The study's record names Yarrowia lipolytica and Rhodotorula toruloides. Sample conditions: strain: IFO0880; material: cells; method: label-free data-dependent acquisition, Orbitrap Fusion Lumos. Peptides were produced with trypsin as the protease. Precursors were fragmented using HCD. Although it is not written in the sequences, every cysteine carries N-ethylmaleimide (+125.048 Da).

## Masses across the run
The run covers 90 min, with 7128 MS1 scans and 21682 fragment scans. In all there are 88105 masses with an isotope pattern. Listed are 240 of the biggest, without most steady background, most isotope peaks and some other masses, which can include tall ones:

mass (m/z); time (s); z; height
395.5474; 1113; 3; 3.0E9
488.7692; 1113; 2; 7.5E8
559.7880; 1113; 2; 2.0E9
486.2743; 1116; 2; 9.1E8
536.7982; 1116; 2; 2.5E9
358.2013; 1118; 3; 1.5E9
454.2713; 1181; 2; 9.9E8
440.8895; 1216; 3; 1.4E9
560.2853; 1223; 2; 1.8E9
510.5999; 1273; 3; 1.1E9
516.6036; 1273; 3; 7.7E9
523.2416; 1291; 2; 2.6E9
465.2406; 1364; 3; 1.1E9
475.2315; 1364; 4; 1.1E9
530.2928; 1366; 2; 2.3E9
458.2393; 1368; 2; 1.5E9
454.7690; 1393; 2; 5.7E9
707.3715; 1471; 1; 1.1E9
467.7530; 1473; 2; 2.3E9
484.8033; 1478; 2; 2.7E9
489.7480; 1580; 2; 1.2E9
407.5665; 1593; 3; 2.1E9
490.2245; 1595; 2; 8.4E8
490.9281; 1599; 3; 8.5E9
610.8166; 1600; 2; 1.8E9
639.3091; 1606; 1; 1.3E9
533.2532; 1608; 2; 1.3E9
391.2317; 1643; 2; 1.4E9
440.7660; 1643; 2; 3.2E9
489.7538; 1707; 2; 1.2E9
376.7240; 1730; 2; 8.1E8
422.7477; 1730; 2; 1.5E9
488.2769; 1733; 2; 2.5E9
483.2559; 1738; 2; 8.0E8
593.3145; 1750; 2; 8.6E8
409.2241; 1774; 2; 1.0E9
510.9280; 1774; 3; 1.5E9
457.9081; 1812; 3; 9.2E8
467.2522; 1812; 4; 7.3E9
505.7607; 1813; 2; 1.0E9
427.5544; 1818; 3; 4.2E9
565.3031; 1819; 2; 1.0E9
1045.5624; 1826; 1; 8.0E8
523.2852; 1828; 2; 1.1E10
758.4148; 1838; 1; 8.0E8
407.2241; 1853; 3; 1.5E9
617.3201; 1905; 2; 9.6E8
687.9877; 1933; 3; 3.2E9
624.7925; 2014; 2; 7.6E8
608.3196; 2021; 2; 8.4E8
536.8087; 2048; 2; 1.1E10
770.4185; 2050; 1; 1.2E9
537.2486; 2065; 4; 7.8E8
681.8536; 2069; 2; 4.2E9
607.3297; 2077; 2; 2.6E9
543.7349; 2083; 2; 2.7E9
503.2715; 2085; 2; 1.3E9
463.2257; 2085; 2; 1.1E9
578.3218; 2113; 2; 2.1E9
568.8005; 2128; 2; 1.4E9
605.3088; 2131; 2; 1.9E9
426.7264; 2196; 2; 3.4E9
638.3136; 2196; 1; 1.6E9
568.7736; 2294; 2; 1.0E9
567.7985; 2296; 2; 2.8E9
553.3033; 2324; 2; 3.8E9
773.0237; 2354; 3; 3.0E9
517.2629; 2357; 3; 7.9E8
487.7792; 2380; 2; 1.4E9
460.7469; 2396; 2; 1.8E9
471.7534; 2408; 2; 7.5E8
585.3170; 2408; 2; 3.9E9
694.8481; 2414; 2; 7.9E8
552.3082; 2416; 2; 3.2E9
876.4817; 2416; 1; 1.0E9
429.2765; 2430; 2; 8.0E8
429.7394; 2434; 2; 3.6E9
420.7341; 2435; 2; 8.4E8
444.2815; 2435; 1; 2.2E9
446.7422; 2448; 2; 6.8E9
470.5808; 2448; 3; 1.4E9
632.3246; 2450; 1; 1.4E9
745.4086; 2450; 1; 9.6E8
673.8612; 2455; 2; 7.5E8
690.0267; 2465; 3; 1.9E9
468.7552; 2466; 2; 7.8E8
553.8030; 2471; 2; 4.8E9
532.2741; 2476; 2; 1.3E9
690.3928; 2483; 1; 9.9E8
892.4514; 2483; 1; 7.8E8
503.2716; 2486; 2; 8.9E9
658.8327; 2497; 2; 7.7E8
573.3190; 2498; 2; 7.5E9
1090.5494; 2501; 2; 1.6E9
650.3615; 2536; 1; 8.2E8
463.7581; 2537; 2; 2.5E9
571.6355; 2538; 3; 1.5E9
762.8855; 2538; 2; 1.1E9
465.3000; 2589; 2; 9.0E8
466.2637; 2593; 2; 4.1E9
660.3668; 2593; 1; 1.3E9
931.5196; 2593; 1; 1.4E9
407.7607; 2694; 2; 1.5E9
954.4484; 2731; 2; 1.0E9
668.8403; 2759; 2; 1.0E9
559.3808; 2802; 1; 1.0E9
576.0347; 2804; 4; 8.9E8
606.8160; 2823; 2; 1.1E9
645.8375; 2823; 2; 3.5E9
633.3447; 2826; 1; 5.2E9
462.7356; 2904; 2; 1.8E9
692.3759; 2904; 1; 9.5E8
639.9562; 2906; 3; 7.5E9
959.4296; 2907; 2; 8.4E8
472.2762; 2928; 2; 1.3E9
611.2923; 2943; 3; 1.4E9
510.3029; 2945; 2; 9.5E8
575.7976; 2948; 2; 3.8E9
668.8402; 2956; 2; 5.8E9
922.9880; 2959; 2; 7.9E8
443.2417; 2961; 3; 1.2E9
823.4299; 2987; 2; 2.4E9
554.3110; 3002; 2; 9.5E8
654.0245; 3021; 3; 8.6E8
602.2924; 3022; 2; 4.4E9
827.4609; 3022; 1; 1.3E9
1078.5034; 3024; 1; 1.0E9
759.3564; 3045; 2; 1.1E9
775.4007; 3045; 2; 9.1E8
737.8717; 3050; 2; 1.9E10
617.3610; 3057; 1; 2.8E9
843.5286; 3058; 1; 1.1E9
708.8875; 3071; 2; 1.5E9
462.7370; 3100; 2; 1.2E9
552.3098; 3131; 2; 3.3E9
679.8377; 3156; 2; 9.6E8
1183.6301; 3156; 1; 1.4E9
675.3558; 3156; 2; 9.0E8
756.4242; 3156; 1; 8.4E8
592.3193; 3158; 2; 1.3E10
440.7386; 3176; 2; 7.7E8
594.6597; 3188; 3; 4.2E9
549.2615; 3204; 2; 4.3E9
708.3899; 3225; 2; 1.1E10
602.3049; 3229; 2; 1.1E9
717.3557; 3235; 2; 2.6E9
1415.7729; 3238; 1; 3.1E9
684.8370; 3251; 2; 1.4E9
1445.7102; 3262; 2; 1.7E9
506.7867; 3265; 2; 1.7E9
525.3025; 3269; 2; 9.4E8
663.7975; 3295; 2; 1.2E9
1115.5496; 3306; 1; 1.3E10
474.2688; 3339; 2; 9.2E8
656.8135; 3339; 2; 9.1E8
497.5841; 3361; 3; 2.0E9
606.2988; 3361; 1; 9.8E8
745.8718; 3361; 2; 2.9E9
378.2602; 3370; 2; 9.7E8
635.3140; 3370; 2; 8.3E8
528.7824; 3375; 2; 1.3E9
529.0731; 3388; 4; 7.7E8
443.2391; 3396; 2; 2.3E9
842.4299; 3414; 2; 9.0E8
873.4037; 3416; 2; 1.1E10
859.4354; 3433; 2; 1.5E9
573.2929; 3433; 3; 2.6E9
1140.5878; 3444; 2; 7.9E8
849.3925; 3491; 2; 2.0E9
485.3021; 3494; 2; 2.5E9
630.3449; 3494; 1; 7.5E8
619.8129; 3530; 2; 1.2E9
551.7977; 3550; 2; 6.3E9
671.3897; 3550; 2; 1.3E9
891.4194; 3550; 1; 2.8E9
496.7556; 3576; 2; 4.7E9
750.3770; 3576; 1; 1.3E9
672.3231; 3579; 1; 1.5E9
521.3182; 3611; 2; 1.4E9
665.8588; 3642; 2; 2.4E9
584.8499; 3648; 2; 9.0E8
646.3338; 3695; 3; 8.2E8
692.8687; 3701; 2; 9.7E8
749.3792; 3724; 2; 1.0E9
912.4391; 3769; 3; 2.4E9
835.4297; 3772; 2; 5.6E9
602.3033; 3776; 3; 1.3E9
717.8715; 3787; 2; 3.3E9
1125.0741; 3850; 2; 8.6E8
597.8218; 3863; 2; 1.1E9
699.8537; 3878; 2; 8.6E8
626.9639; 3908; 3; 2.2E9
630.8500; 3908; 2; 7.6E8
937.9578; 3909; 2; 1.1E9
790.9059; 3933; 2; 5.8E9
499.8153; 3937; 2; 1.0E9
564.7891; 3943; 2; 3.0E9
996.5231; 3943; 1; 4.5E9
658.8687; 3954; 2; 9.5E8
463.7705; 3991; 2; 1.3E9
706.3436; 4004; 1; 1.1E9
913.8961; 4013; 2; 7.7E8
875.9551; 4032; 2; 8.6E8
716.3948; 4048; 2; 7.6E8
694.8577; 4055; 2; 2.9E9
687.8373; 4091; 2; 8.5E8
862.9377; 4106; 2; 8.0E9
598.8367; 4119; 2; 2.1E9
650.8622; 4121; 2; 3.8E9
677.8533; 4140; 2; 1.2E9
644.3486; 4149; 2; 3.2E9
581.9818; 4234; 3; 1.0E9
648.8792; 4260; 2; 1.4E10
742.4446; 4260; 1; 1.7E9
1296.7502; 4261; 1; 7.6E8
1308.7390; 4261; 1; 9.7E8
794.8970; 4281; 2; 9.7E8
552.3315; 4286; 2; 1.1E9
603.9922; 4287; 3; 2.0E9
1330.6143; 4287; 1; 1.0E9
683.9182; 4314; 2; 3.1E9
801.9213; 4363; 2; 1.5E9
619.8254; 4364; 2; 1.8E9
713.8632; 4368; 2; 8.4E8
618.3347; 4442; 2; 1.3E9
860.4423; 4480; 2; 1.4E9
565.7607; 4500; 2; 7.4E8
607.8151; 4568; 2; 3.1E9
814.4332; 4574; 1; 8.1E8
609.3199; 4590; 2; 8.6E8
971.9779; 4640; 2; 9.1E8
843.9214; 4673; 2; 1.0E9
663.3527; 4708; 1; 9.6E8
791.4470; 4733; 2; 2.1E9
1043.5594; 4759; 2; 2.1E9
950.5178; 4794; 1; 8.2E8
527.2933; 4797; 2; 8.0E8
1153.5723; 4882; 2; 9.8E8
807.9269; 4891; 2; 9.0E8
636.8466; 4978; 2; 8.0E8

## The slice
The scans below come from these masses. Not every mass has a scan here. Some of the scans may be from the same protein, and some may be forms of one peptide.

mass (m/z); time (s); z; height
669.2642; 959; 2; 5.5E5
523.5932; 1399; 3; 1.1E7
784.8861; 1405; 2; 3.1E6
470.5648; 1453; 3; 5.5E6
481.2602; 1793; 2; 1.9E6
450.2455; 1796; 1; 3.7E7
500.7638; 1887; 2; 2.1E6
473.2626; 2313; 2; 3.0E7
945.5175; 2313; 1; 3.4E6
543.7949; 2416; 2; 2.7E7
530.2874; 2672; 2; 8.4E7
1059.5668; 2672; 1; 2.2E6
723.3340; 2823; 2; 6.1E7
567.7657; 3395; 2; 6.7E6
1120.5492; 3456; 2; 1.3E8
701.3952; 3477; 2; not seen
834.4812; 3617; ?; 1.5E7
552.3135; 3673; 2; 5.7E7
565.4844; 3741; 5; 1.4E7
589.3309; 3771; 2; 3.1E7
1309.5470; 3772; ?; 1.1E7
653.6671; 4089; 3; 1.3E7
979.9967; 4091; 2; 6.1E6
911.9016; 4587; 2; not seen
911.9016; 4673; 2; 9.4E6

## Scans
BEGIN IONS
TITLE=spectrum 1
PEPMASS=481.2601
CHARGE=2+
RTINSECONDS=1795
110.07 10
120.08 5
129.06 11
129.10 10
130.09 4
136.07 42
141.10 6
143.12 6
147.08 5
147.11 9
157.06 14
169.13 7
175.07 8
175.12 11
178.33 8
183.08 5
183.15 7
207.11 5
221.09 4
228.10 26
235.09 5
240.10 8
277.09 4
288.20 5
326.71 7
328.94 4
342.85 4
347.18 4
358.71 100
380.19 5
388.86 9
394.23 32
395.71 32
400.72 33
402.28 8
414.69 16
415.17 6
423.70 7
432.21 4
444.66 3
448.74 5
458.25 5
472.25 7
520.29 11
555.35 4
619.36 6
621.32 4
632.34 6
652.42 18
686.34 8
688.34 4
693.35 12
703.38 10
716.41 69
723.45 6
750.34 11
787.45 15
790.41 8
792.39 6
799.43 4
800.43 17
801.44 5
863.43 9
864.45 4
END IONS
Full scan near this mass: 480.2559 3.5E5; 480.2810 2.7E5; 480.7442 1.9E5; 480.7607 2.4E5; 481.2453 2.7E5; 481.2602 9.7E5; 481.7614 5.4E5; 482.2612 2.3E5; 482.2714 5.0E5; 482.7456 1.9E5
Candidate peptides:
#1 SSAPVM(+15.99)VVR (secure)
From: RHTO0S28e00628g1_1 (RHTO0S_28e00628g, A0A061BJH9)
Identified fragments: a(2) = 147.08, b(2)-H2O = 157.06, b(2) = 175.07, y(1) = 175.12, b(3)-H2O = 228.10, y(6)-CH4SO++ = 326.71, y(6)++ = 358.71, y(7)++ = 394.23, y(4) = 520.29, y(5) = 619.36, y(6)-CH4SO = 652.42, b(7) = 688.34, y(6) = 716.41, y(7)-CH4SO = 723.45, y(7) = 787.45

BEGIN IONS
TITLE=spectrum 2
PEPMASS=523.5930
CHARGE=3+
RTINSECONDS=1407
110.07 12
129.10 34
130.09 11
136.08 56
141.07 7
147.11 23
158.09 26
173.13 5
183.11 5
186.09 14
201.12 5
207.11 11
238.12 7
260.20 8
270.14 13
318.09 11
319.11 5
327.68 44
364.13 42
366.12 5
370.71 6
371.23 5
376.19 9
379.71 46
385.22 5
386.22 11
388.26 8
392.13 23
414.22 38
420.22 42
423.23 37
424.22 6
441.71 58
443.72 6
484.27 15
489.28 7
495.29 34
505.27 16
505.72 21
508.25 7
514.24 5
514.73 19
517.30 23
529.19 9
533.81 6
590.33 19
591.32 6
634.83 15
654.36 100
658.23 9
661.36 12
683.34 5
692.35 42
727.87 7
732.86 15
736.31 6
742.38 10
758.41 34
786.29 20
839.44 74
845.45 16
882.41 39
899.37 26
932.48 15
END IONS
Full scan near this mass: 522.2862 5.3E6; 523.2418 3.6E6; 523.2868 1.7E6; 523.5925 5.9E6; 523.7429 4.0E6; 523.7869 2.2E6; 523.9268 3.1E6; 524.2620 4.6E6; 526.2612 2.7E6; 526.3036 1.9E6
Candidate peptides:
#1 NADSDVKPPSGPAASR (secure)
From: THO complex subunit 2 (FGENESH: predicted gene_6.356, A0A0K3CF41)
Identified fragments: a(2) = 158.09, b(2) = 186.09, internal DSD = 318.09, y(9)++ = 420.22, y(10)++ = 484.27, y(11)++ = 533.81, y(12)++ = 591.32, y(13)++ = 634.83, y(14)-H2O++ = 683.34, y(14)++ = 692.35, y(15)++ = 727.87, y(8) = 742.38, y(9) = 839.44
Probable co-eluting peptide: YCHEQLK, 2+, precursor 523.24. Ions: y(1) = 147.11, y(2) = 260.20, y(3) = 388.26, b(2) = 392.13, y(4) = 517.30, b(3) = 529.19, y(5) = 654.36, b(4) = 658.23, b(5) = 786.29, y(6) = 882.41, b(6) = 899.37

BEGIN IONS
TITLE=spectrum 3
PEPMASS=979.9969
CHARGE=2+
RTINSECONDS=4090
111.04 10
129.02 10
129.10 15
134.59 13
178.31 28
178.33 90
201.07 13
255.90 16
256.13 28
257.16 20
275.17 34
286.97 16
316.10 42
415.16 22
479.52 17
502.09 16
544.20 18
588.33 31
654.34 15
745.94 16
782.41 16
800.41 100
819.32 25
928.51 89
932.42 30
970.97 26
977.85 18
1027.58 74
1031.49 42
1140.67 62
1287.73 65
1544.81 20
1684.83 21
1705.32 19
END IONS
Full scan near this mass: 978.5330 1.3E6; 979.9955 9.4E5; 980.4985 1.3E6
Candidate peptides:
#1 SCVEQFLVKPDAIEQK (secure)
From: BY PROTMAP: gi|472583336|gb|EMS20979.1| S-adenosylmethionine-dependent methyltransferase [Rhodosporidium toruloides NP11] gi|647401749|emb|CDR48104.1| RHTO0S16e01332g1_1 [Rhodosporidium toruloides] (FGENESH: predicted gene_2.270, A0A0K3C9M9)
Identified fragments: y(1)-H2O = 129.10, y(2)-H2O = 257.16, y(2) = 275.17, b(2) = 316.10, b(3) = 415.16, b(4) = 544.20, y(5) = 588.33, y(7)-H2O = 782.41, y(7) = 800.41, b(6) = 819.32, y(8) = 928.51, b(7) = 932.42, y(9) = 1027.58, b(8) = 1031.49, y(10) = 1140.67, y(11) = 1287.73, y(13) = 1544.81, b(14) = 1684.83

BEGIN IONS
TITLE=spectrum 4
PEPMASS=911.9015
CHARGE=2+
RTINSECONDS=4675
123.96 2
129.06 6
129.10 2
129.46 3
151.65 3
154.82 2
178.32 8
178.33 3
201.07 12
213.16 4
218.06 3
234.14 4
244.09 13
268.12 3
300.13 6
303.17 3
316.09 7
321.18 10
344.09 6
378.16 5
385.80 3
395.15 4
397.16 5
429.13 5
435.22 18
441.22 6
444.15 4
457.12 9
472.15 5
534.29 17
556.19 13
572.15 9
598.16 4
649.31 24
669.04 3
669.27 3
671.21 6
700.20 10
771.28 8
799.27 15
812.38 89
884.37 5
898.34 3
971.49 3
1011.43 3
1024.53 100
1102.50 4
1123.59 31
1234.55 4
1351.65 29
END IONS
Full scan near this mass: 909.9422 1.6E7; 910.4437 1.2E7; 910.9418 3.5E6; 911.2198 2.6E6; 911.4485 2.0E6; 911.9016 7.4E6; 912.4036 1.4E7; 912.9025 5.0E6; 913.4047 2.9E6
Candidate peptides:
#1 GADCCVLVYDVNSSK (secure)
From: RHTO0S10e06502g1_1 (AAT19DRAFT_14633, A0A061B732)
Identified fragments: b(2) = 129.06, y(1)-H2O = 129.10, internal VL = 213.16, y(2) = 234.14, b(3) = 244.09, y(3)-H2O = 303.17, internal DC-CO = 316.09, y(3) = 321.18, internal DC = 344.09, internal VYD = 378.16, internal CC-CO = 429.13, y(4) = 435.22, internal CVL = 441.22, a(4) = 444.15, internal CC = 457.12, b(4) = 472.15, y(5) = 534.29, internal CCV = 556.19, internal DCC = 572.15, y(6) = 649.31, internal CCVL = 669.27, internal DCCV = 671.21, b(5) = 700.20, a(6) = 771.28, b(6) = 799.27, y(7) = 812.38, b(8) = 1011.43, y(9) = 1024.53, y(10) = 1123.59, y(11) = 1351.65

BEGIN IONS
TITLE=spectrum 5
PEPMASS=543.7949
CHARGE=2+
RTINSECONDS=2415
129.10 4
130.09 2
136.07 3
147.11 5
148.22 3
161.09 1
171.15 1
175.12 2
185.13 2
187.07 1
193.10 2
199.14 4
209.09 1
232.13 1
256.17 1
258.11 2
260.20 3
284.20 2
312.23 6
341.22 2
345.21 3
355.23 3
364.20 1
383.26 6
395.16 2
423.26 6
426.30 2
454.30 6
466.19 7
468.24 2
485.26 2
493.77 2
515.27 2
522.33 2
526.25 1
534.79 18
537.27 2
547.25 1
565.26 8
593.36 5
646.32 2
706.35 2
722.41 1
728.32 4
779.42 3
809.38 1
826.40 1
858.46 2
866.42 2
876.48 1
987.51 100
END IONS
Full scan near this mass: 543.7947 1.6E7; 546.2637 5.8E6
Candidate peptides: unknown

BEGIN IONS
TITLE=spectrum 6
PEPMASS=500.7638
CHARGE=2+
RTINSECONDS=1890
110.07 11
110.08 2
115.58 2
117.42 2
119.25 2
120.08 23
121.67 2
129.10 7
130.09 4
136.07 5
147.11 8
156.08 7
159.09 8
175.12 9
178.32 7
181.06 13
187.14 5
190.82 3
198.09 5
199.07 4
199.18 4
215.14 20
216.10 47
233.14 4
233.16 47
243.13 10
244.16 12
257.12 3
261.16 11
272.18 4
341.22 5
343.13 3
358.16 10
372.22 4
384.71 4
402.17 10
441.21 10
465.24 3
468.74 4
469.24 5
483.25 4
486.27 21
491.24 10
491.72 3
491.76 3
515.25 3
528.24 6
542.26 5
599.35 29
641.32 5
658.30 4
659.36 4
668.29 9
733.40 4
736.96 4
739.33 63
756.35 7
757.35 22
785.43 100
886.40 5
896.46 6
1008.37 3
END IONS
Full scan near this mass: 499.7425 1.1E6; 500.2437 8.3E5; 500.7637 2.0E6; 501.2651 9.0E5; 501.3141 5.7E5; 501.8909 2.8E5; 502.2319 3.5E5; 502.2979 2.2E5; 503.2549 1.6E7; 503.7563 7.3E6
Candidate peptides:
#1 SQWINQPK (secure)
From: THO complex subunit 2 (FGENESH: predicted gene_6.356, A0A0K3CF41)
Identified fragments: y(1)-H2O = 129.10, y(1)-NH3 = 130.09, y(1) = 147.11, imm. W = 159.09, b(2)-H2O = 198.09, b(2)-NH3 = 199.07, b(2) = 216.10, y(2) = 244.16, y(3) = 372.22, y(6)-NH3++ = 384.71, b(3) = 402.17, y(4)-NH3 = 469.24, y(4) = 486.27, precursor-H2O++ = 491.76, b(4) = 515.25, y(5) = 599.35, b(6) = 757.35, y(6) = 785.43, y(7)-NH3 = 896.46

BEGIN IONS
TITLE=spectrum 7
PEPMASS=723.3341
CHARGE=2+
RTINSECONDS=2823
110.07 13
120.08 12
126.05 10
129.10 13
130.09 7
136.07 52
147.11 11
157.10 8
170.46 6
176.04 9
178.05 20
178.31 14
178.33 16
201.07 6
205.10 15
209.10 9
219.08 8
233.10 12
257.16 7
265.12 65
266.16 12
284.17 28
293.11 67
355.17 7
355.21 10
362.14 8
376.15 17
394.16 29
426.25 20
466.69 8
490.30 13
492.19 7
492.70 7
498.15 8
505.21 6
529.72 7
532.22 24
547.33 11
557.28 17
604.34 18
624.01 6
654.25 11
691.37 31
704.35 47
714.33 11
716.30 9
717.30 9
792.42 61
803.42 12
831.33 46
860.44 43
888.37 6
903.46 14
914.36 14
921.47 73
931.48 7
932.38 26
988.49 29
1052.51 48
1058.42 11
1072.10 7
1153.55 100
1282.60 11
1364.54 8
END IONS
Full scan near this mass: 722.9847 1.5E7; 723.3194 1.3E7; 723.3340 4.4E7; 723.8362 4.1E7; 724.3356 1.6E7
Candidate peptides:
#1 YETMETSGGPFVK (secure)
From: FGENESH: predicted gene_8.50 protein (FGENESH: predicted gene_8.50, A0A0K3CF58)
Identified fragments: imm. F = 120.08, y(1)-H2O = 129.10, y(1)-NH3 = 130.09, imm. Y = 136.07, y(1) = 147.11, internal TM-CO = 205.10, internal TM = 233.10, a(2) = 265.12, b(2) = 293.11, internal ETM = 362.14, b(3)-H2O = 376.15, b(3) = 394.16, y(4) = 490.30, y(5) = 547.33, y(6) = 604.34, b(5) = 654.25, y(7) = 691.37, precursor-H2O++ = 714.33, y(8) = 792.42, y(9)-H2O = 903.46, y(9) = 921.47, y(10) = 1052.51, y(11) = 1153.55, y(12) = 1282.60

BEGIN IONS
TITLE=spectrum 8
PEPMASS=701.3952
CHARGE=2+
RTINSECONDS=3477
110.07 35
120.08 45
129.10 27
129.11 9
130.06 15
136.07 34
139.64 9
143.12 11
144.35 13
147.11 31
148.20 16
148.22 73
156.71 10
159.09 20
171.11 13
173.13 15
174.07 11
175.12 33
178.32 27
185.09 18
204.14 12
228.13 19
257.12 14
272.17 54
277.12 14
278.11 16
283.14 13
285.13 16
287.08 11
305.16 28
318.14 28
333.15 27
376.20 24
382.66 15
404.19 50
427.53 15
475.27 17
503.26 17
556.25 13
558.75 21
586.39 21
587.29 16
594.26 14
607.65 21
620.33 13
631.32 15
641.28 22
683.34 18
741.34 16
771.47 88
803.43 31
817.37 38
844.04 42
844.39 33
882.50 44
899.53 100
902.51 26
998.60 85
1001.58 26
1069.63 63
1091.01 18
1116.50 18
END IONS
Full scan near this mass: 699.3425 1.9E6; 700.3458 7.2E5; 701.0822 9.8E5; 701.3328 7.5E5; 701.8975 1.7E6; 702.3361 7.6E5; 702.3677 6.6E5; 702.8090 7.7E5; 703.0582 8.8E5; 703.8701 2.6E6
Candidate peptides:
#1 AGGFAVQGQGGLLVK (probable)
From: BY PROTMAP: gi|472586939|gb|EMS24438.1| acetylserotonin o-methyltransferase-like protein [Rhodosporidium toruloides NP11] gi|647394881|emb|CDR36115.1| RHTO0S01e14532g1_1 [Rhodosporidium toruloides] (FGENESH: predicted gene_1.207, A0A0K3CB33)
Identified fragments: imm. F = 120.08, y(1)-H2O = 129.10, y(1) = 147.11, internal GGL = 228.13, a(4) = 305.16, b(4) = 333.15, a(5) = 376.20, b(5) = 404.19, a(6) = 475.27, b(6) = 503.26, y(6) = 586.39, b(7) = 631.32, y(8) = 771.47, y(9)-NH3 = 882.50, y(9) = 899.53, y(10) = 998.60, y(11) = 1069.63

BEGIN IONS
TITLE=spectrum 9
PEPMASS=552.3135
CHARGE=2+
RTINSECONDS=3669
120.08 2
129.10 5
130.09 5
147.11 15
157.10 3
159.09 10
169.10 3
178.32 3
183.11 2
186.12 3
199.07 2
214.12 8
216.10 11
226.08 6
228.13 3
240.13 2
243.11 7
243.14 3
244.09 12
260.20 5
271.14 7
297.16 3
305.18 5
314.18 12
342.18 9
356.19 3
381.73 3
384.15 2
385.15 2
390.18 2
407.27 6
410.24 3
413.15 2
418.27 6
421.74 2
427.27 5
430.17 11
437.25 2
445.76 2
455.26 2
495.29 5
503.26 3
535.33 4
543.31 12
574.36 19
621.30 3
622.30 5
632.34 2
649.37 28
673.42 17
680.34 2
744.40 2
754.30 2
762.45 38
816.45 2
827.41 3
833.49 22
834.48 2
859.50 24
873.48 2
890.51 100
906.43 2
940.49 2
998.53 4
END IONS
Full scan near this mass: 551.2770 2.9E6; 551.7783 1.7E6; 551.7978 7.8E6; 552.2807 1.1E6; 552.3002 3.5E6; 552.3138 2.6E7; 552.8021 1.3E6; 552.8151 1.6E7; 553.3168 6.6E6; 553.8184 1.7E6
Candidate peptides:
#1 GGVGALNQFIK (secure)
From: Replication factor C subunit 1 (AAT19DRAFT_14680, A0A2T0A8I2)
Identified fragments: imm. F = 120.08, y(1)-H2O = 129.10, y(1)-NH3 = 130.09, y(1) = 147.11, internal GV = 157.10, a(3) = 186.12, b(3) = 214.12, internal LN = 228.13, internal NQ = 243.11, a(4) = 243.14, y(2) = 260.20, b(4) = 271.14, a(5) = 314.18, b(5) = 342.18, internal LNQ = 356.19, y(6)++ = 381.73, internal NQF = 390.18, y(3) = 407.27, a(6) = 427.27, b(6)-H2O = 437.25, y(8)++ = 445.76, b(6) = 455.26, y(9)++ = 495.29, internal LNQF = 503.26, y(4) = 535.33, precursor-H2O++ = 543.31, y(5)-NH3 = 632.34, y(5) = 649.37, b(8)-NH3 = 680.34, y(6) = 762.45, y(7)-NH3 = 816.45, b(9)-NH3 = 827.41, y(7) = 833.49, y(8)-NH3 = 873.48, y(8) = 890.51, b(10)-NH3 = 940.49
Probable co-eluting peptide: NEWVGVLTGK, 2+, precursor 551.80. Ions: b(2) = 244.09, y(3) = 305.18, y(4) = 418.27, b(3) = 430.17, y(6) = 574.36, y(7) = 673.42, y(8) = 859.50

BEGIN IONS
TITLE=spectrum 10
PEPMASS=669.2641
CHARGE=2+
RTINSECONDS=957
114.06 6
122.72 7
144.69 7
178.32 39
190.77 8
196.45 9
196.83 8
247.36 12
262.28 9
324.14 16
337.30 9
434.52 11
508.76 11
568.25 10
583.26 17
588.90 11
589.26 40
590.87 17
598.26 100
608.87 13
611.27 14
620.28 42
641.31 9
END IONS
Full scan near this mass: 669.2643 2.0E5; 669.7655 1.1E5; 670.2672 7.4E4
Candidate peptides: no reliable match

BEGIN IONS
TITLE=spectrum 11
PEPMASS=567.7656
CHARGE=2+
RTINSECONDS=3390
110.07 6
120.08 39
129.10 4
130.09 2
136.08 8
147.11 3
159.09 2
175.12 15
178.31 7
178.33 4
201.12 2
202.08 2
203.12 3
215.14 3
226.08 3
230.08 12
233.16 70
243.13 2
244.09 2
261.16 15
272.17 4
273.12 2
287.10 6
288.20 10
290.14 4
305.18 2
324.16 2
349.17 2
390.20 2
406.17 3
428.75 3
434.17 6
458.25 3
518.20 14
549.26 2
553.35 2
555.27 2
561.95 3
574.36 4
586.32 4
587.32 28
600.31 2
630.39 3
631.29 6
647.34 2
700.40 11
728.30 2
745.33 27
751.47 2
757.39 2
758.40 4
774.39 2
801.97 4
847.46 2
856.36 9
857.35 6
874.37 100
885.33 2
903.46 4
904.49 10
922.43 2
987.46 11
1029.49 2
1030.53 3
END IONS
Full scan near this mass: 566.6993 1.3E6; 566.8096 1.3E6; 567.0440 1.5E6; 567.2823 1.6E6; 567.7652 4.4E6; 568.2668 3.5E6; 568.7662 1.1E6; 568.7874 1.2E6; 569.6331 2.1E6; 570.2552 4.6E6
Candidate peptides:
#1 FIENICDR (secure)
From: FGENESH: predicted gene_8.50 protein (FGENESH: predicted gene_8.50, A0A0K3CF58)
Identified fragments: imm. F = 120.08, y(1) = 175.12, internal IE-CO = 215.14, internal EN-H2O = 226.08, a(2) = 233.16, internal IE = 243.13, internal EN = 244.09, b(2) = 261.16, y(2)-NH3 = 273.12, y(2) = 290.14, b(3) = 390.20, y(3) = 518.20, y(4) = 631.29, y(5)-NH3 = 728.30, y(5) = 745.33, y(6)-H2O = 856.36, y(6)-NH3 = 857.35, y(6) = 874.37, y(7) = 987.46

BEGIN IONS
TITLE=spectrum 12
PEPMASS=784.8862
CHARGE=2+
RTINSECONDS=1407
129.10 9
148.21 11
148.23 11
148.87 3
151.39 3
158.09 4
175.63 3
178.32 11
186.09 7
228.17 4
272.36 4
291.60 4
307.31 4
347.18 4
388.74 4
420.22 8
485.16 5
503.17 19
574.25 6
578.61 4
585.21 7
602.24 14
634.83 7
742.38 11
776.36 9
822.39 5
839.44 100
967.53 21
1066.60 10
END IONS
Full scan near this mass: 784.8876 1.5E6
The same neutral mass as scan 2, in a different charge state and at about the same time. Recurring here: scan 2's b(2), y(8), y(9), y(9)++ and y(13)++.
Candidate peptides:
#1 NADSDVKPPSGPAASR (probable)
From: THO complex subunit 2 (FGENESH: predicted gene_6.356, A0A0K3CF41)
Identified fragments: a(2) = 158.09, b(2) = 186.09, internal VK = 228.17, y(9)++ = 420.22, b(5)-H2O = 485.16, b(5) = 503.17, a(6) = 574.25, b(6)-NH3 = 585.21, b(6) = 602.24, y(13)++ = 634.83, y(8) = 742.38, precursor-NH3++ = 776.36, y(9) = 839.44, y(10) = 967.53, y(11) = 1066.60

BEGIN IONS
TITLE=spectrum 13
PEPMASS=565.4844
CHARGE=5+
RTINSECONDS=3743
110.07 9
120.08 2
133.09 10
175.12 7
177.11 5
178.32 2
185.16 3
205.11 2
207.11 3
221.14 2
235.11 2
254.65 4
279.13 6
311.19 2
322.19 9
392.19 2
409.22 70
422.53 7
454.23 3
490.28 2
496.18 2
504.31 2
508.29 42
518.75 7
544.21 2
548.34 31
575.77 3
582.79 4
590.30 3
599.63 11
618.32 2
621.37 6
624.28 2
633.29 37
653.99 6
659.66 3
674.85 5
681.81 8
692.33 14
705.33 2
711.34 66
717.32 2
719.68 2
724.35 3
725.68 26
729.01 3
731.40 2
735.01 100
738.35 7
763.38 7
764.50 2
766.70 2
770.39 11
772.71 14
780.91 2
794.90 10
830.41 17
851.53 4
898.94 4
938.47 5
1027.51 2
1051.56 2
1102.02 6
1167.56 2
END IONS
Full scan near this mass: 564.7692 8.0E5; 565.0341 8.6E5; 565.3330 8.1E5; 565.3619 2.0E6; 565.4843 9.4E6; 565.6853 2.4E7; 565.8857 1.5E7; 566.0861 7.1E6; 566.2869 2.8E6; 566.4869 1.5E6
Candidate peptides:
#1 RLESFHHENDPLLAHYDGALVSFR (secure)
From: Adenylate kinase-domain containing protein (FGENESH: predicted gene_7.30, A0A0K3CDK3)
Identified fragments: imm. H = 110.07, imm. F = 120.08, y(1) = 175.12, y(3)++ = 205.11, internal SF-CO = 207.11, internal SF = 235.11, y(4)++ = 254.65, y(5)++ = 311.19, y(2) = 322.19, y(3)-NH3 = 392.19, y(3) = 409.22, b(10)+++ = 422.53, b(7)++ = 454.23, y(4)-H2O = 490.28, internal HEND = 496.18, y(4) = 508.29, b(8)++ = 518.75, b(9)++ = 575.77, y(10)++ = 582.79, b(15)+++ = 599.63, y(11)++ = 618.32, y(5) = 621.37, b(10)-H2O++ = 624.28, b(10)++ = 633.29, b(16)+++ = 653.99, y(12)++ = 674.85, b(11)++ = 681.81, b(17)+++ = 692.33, b(18)+++ = 711.34, y(13)++ = 731.40, b(19)+++ = 735.01, b(12)++ = 738.35, b(6) = 770.39, b(20)+++ = 772.71, b(13)++ = 794.90, b(14)++ = 830.41, b(15)++ = 898.94, b(19)++ = 1102.02

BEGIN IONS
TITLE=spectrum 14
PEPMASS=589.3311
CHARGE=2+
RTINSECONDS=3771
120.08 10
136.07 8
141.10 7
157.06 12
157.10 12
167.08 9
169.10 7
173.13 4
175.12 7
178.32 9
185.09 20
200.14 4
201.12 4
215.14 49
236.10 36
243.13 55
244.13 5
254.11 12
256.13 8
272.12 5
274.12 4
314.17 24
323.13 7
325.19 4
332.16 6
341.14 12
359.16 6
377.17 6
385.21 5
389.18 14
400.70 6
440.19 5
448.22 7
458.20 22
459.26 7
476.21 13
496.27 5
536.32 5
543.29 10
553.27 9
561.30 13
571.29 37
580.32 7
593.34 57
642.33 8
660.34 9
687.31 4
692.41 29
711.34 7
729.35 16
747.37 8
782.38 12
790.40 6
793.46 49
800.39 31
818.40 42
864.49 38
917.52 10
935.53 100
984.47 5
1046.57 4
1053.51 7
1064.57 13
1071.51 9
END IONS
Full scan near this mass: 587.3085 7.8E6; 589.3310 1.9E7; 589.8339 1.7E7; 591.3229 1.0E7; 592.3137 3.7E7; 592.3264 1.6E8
Candidate peptides:
#1 LEAATVGTFLR (secure)
From: BY PROTMAP: gi|342321517|gb|EGU13450.1| Proteophosphoglycan ppg4 [Rhodotorula glutinis ATCC 204091] (FGENESH: predicted gene_8.334, A0A0K3CI22)
Identified fragments: imm. F = 120.08, internal VG = 157.10, internal TV-CO = 173.13, y(1) = 175.12, internal TV = 201.12, a(2) = 215.14, b(2) = 243.13, internal AAT = 244.13, internal EAA-H2O = 254.11, internal EAA = 272.12, b(3) = 314.17, b(4) = 385.21, y(9)-H2O++ = 459.26, y(4) = 536.32, precursor-H2O++ = 580.32, y(5) = 593.34, y(6) = 692.41, y(7) = 793.46, y(8) = 864.49, y(9)-H2O = 917.52, y(9) = 935.53, y(10)-H2O = 1046.57, y(10) = 1064.57

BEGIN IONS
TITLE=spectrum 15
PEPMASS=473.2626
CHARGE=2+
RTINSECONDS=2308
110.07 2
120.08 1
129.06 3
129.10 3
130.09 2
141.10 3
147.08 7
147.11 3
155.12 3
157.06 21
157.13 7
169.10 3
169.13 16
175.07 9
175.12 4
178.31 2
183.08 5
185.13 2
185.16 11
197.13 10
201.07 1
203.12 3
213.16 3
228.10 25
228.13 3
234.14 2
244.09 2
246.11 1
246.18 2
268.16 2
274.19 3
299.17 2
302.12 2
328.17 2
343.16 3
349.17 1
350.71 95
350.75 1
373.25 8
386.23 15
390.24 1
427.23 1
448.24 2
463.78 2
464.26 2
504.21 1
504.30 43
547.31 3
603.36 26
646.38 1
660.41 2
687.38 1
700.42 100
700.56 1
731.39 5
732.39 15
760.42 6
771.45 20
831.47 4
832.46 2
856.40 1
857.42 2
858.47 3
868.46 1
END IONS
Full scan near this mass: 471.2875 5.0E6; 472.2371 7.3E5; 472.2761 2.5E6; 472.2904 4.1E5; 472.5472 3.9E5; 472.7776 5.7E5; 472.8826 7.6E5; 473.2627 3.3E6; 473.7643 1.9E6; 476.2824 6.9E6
Compared with scan 1, this peptide measures about 16.00 Da lighter. Recurring here: scan 1's b(2) and y(1). Moved by the same mass, divided by the ion's charge: that scan's y(4) to 504.30, y(5) to 603.36, y(6) to 700.42, y(6)++ to 350.71, y(7) to 771.45.
Candidate peptides:
#1 SSAPVMVVR (secure)
From: RHTO0S28e00628g1_1 (RHTO0S_28e00628g, A0A061BJH9)
Identified fragments: internal AP-CO = 141.10, a(2) = 147.08, b(2)-H2O = 157.06, internal AP = 169.10, internal PV-CO = 169.13, b(2) = 175.07, y(1) = 175.12, internal PV = 197.13, b(3)-H2O = 228.10, b(3) = 246.11, internal APV = 268.16, y(2) = 274.19, internal PVM = 328.17, b(4) = 343.16, y(6)++ = 350.71, y(3) = 373.25, y(7)++ = 386.23, internal PVMV = 427.23, precursor-H2O++ = 464.26, y(4) = 504.30, y(5) = 603.36, y(6) = 700.42, y(7) = 771.45

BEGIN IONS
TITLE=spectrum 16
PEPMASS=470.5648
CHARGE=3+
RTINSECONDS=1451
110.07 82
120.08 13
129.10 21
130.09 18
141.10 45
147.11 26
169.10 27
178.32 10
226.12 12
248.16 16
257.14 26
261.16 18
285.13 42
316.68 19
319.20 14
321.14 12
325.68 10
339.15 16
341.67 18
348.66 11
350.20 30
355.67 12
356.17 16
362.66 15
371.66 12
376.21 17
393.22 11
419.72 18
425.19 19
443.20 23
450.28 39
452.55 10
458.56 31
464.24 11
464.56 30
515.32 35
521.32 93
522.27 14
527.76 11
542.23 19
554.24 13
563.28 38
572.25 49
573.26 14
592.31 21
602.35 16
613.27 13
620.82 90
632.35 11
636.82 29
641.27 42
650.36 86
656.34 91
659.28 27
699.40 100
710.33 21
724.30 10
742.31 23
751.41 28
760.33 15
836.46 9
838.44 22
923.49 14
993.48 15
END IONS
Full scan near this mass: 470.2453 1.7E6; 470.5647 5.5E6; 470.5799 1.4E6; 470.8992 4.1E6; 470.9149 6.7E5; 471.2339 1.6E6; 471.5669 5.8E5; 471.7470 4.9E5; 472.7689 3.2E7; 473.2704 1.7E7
Candidate peptides:
#1 HFASESTEAFRK (secure)
From: rRNA methyltransferase 2, mitochondrial (RHTO0S_06e09956g, A0A061B385)
Identified fragments: imm. H = 110.07, imm. F = 120.08, y(1)-H2O = 129.10, y(1)-NH3 = 130.09, y(1) = 147.11, a(2) = 257.14, y(4)++ = 261.16, b(2) = 285.13, y(5)-H2O++ = 316.68, b(6)-H2O++ = 321.14, y(5)++ = 325.68, b(3) = 356.17, b(7)-H2O++ = 371.66, y(6)++ = 376.21, y(7)++ = 419.72, b(4)-H2O = 425.19, b(4) = 443.20, y(3) = 450.28, precursor-H2O+++ = 464.56, y(4) = 521.32, y(9)++ = 527.76, b(10)++ = 554.24, y(10)++ = 563.28, b(5) = 572.25, y(5)-H2O = 632.35, y(11)++ = 636.82, b(6)-H2O = 641.27, y(5) = 650.36, b(6) = 659.28, b(7)-H2O = 742.31, y(6) = 751.41, b(7) = 760.33, y(7) = 838.44

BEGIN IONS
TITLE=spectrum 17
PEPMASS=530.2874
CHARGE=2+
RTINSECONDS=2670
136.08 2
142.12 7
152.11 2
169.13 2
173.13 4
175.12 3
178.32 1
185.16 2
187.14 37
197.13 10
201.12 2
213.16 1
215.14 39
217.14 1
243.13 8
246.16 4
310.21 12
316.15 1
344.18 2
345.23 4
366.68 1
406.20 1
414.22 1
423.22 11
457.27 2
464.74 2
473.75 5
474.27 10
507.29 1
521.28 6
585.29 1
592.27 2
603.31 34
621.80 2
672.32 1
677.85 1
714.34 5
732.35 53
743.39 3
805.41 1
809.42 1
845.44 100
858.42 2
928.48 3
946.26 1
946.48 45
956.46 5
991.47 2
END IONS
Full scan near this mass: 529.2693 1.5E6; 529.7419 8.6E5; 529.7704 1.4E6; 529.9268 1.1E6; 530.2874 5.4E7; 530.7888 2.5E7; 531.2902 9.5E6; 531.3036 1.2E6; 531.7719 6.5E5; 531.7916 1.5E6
Candidate peptides:
#1 ITLEEEVAR (secure)
From: FGENESH: predicted gene_8.50 protein (FGENESH: predicted gene_8.50, A0A0K3CF58)
Identified fragments: y(1) = 175.12, a(2) = 187.14, b(2)-H2O = 197.13, b(2) = 215.14, internal LE = 243.13, y(2) = 246.16, b(3)-H2O = 310.21, internal TLE = 344.18, y(3) = 345.23, y(6)++ = 366.68, y(7)-H2O++ = 414.22, y(7)++ = 423.22, b(4) = 457.27, y(8)-H2O++ = 464.74, y(8)++ = 473.75, y(4) = 474.27, precursor-H2O++ = 521.28, y(5)-H2O = 585.29, y(5) = 603.31, y(6)-H2O = 714.34, y(6) = 732.35, y(7) = 845.44, y(8)-H2O = 928.48, y(8) = 946.48

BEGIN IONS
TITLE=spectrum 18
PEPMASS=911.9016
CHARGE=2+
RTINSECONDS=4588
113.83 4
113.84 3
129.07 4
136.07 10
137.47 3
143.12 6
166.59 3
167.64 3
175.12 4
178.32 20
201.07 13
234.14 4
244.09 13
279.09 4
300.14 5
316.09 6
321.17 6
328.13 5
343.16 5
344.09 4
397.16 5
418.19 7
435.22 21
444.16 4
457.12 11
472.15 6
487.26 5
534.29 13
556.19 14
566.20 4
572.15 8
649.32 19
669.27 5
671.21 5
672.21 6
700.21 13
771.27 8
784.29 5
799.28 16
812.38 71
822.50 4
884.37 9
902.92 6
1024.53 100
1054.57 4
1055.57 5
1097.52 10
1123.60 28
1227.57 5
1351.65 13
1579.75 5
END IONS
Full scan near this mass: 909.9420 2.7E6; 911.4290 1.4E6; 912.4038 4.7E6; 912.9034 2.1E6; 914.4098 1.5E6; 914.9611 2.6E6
The same precursor as scan 4. Recurring here: that scan's y(3), y(4), y(5), y(6), y(7), y(9), y(10) and y(11).
Candidate peptides:
#1 GADCCVLVYDVNSSK (secure)
From: RHTO0S10e06502g1_1 (AAT19DRAFT_14633, A0A061B732)
Identified fragments: b(2) = 129.07, imm. Y = 136.07, y(2) = 234.14, b(3) = 244.09, internal YD = 279.09, internal DC-CO = 316.09, y(3) = 321.17, internal DC = 344.09, y(4)-NH3 = 418.19, y(4) = 435.22, internal CC = 457.12, b(4) = 472.15, y(5) = 534.29, internal CCV = 556.19, internal DCC = 572.15, y(6) = 649.32, internal CCVL = 669.27, internal DCCV = 671.21, a(5) = 672.21, b(5) = 700.21, a(6) = 771.27, b(6) = 799.28, y(7) = 812.38, y(9) = 1024.53, y(10) = 1123.60, y(11) = 1351.65

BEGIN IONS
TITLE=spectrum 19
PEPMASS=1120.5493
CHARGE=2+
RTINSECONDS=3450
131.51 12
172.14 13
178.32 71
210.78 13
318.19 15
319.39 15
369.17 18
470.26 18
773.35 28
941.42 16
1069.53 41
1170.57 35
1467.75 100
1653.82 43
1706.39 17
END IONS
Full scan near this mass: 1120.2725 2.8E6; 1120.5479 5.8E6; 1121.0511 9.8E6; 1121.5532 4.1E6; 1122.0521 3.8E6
Candidate peptides:
#1 APAEAFGEPTVTPAGNLADQGAR (uncertain)
From: FGENESH: predicted gene_8.247 protein (FGENESH: predicted gene_8.247, A0A0K3CMX0), if the peptide is right
Identified fragments: b(4) = 369.17, b(8) = 773.35, y(11) = 1069.53, y(12) = 1170.57, y(15) = 1467.75, y(17) = 1653.82

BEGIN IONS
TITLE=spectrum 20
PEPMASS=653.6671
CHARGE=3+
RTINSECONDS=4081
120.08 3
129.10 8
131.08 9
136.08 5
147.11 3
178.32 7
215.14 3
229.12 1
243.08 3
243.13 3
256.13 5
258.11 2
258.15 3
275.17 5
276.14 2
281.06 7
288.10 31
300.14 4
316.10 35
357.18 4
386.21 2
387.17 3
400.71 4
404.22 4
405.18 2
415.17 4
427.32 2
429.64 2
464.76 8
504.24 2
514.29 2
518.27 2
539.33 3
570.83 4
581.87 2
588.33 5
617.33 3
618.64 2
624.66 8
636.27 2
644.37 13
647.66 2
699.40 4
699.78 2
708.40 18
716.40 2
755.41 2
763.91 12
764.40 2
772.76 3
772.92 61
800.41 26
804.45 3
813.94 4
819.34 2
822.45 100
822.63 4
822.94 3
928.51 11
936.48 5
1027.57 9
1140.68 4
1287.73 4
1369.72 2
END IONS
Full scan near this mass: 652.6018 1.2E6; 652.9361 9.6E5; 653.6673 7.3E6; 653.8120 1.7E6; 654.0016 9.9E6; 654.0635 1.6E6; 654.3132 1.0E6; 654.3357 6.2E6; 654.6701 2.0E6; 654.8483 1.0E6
The same neutral mass as scan 3, at another charge and at about the same time. Recurring here: that scan's b(3), b(6), y(2), y(5), y(7), y(8), y(9) and y(11).
Candidate peptides:
#1 SCVEQFLVKPDAIEQK (secure)
From: BY PROTMAP: gi|472583336|gb|EMS20979.1| S-adenosylmethionine-dependent methyltransferase [Rhodosporidium toruloides NP11] gi|647401749|emb|CDR48104.1| RHTO0S16e01332g1_1 [Rhodosporidium toruloides] (FGENESH: predicted gene_2.270, A0A0K3C9M9)
Identified fragments: imm. F = 120.08, y(1)-H2O = 129.10, y(1) = 147.11, internal IE-CO = 215.14, internal VE = 229.12, internal IE = 243.13, internal EQ = 258.11, y(2)-NH3 = 258.15, y(2) = 275.17, internal QF = 276.14, a(2) = 288.10, b(2) = 316.10, internal VEQ = 357.18, y(3)-H2O = 386.21, a(3) = 387.17, y(7)++ = 400.71, y(3) = 404.22, internal EQF = 405.18, b(3) = 415.17, y(8)++ = 464.76, internal VEQF = 504.24, y(9)++ = 514.29, y(10)++ = 570.83, y(5) = 588.33, y(15)+++ = 624.66, y(11)++ = 644.37, precursor-H2O+++ = 647.66, y(12)-H2O++ = 699.40, y(12)++ = 708.40, y(13)-H2O++ = 763.91, y(13)-NH3++ = 764.40, y(13)++ = 772.92, y(7) = 800.41, y(14)-NH3++ = 813.94, b(6) = 819.34, y(14)++ = 822.45, y(8) = 928.51, y(15)++ = 936.48, y(9) = 1027.57, y(11) = 1287.73

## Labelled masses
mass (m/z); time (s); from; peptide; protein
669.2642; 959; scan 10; unknown; -
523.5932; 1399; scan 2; NADSDVKPPSGPAASR; THO complex subunit 2 (A0A0K3CF41)
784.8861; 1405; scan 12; NADSDVKPPSGPAASR; THO complex subunit 2 (A0A0K3CF41)
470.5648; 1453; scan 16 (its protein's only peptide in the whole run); HFASESTEAFRK; rRNA methyltransferase 2, mitochondrial (A0A061B385) (rests on one peptide)
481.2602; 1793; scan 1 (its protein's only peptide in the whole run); SSAPVM(+15.99)VVR; RHTO0S28e00628g1_1 (A0A061BJH9) (rests on one peptide)
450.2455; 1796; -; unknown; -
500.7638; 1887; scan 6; SQWINQPK; THO complex subunit 2 (A0A0K3CF41)
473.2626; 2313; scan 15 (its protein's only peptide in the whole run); SSAPVMVVR; RHTO0S28e00628g1_1 (A0A061BJH9) (rests on one peptide)
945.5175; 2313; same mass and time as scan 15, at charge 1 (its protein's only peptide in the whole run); SSAPVMVVR; RHTO0S28e00628g1_1 (A0A061BJH9) (rests on one peptide)
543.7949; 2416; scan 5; unknown; -
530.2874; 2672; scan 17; ITLEEEVAR; FGENESH: predicted gene_8.50 protein (A0A0K3CF58)
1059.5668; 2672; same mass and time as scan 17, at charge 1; ITLEEEVAR; FGENESH: predicted gene_8.50 protein (A0A0K3CF58)
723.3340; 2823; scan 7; YETMETSGGPFVK; FGENESH: predicted gene_8.50 protein (A0A0K3CF58)
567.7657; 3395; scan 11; FIENICDR; FGENESH: predicted gene_8.50 protein (A0A0K3CF58)
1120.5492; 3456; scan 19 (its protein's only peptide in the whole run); APAEAFGEPTVTPAGNLADQGAR (uncertain); FGENESH: predicted gene_8.247 protein (A0A0K3CMX0), if the peptide is right (rests on one peptide)
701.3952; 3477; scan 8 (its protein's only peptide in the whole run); AGGFAVQGQGGLLVK; BY PROTMAP: gi|472586939|gb|EMS24438.1| acetylserotonin o-methyltransferase-like protein [Rhodosporidium toruloides NP11] gi|647394881|emb|CDR36115.1| RHTO0S01e14532g1_1 [Rhodosporidium toruloides] (A0A0K3CB33) (rests on one peptide)
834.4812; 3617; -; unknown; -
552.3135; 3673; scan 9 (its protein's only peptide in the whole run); GGVGALNQFIK; Replication factor C subunit 1 (A0A2T0A8I2) (rests on one peptide)
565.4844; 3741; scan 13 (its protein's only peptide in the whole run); RLESFHHENDPLLAHYDGALVSFR; Adenylate kinase-domain containing protein (A0A0K3CDK3) (rests on one peptide)
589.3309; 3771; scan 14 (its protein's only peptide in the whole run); LEAATVGTFLR; BY PROTMAP: gi|342321517|gb|EGU13450.1| Proteophosphoglycan ppg4 [Rhodotorula glutinis ATCC 204091] (A0A0K3CI22) (rests on one peptide)
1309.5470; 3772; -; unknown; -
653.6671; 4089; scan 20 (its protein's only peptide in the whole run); SCVEQFLVKPDAIEQK; BY PROTMAP: gi|472583336|gb|EMS20979.1| S-adenosylmethionine-dependent methyltransferase [Rhodosporidium toruloides NP11] gi|647401749|emb|CDR48104.1| RHTO0S16e01332g1_1 [Rhodosporidium toruloides] (A0A0K3C9M9) (rests on one peptide)
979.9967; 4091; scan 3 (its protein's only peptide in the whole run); SCVEQFLVKPDAIEQK; BY PROTMAP: gi|472583336|gb|EMS20979.1| S-adenosylmethionine-dependent methyltransferase [Rhodosporidium toruloides NP11] gi|647401749|emb|CDR48104.1| RHTO0S16e01332g1_1 [Rhodosporidium toruloides] (A0A0K3C9M9) (rests on one peptide)
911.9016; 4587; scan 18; GADCCVLVYDVNSSK; RHTO0S10e06502g1_1 (A0A061B732)
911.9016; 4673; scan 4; GADCCVLVYDVNSSK; RHTO0S10e06502g1_1 (A0A061B732)

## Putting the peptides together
- Scans 2, 6 and 12: 2 peptides of THO complex subunit 2 (FGENESH: predicted gene_6.356, A0A0K3CF41). These scans cover residues 1437-1444 and 1506-1521 of its 1998 residues.
- Scans 7, 11 and 17: 3 peptides of FGENESH: predicted gene_8.50 protein (FGENESH: predicted gene_8.50, A0A0K3CF58). These scans cover residues 1238-1246, 1284-1291 and 1332-1344 of its 1583 residues.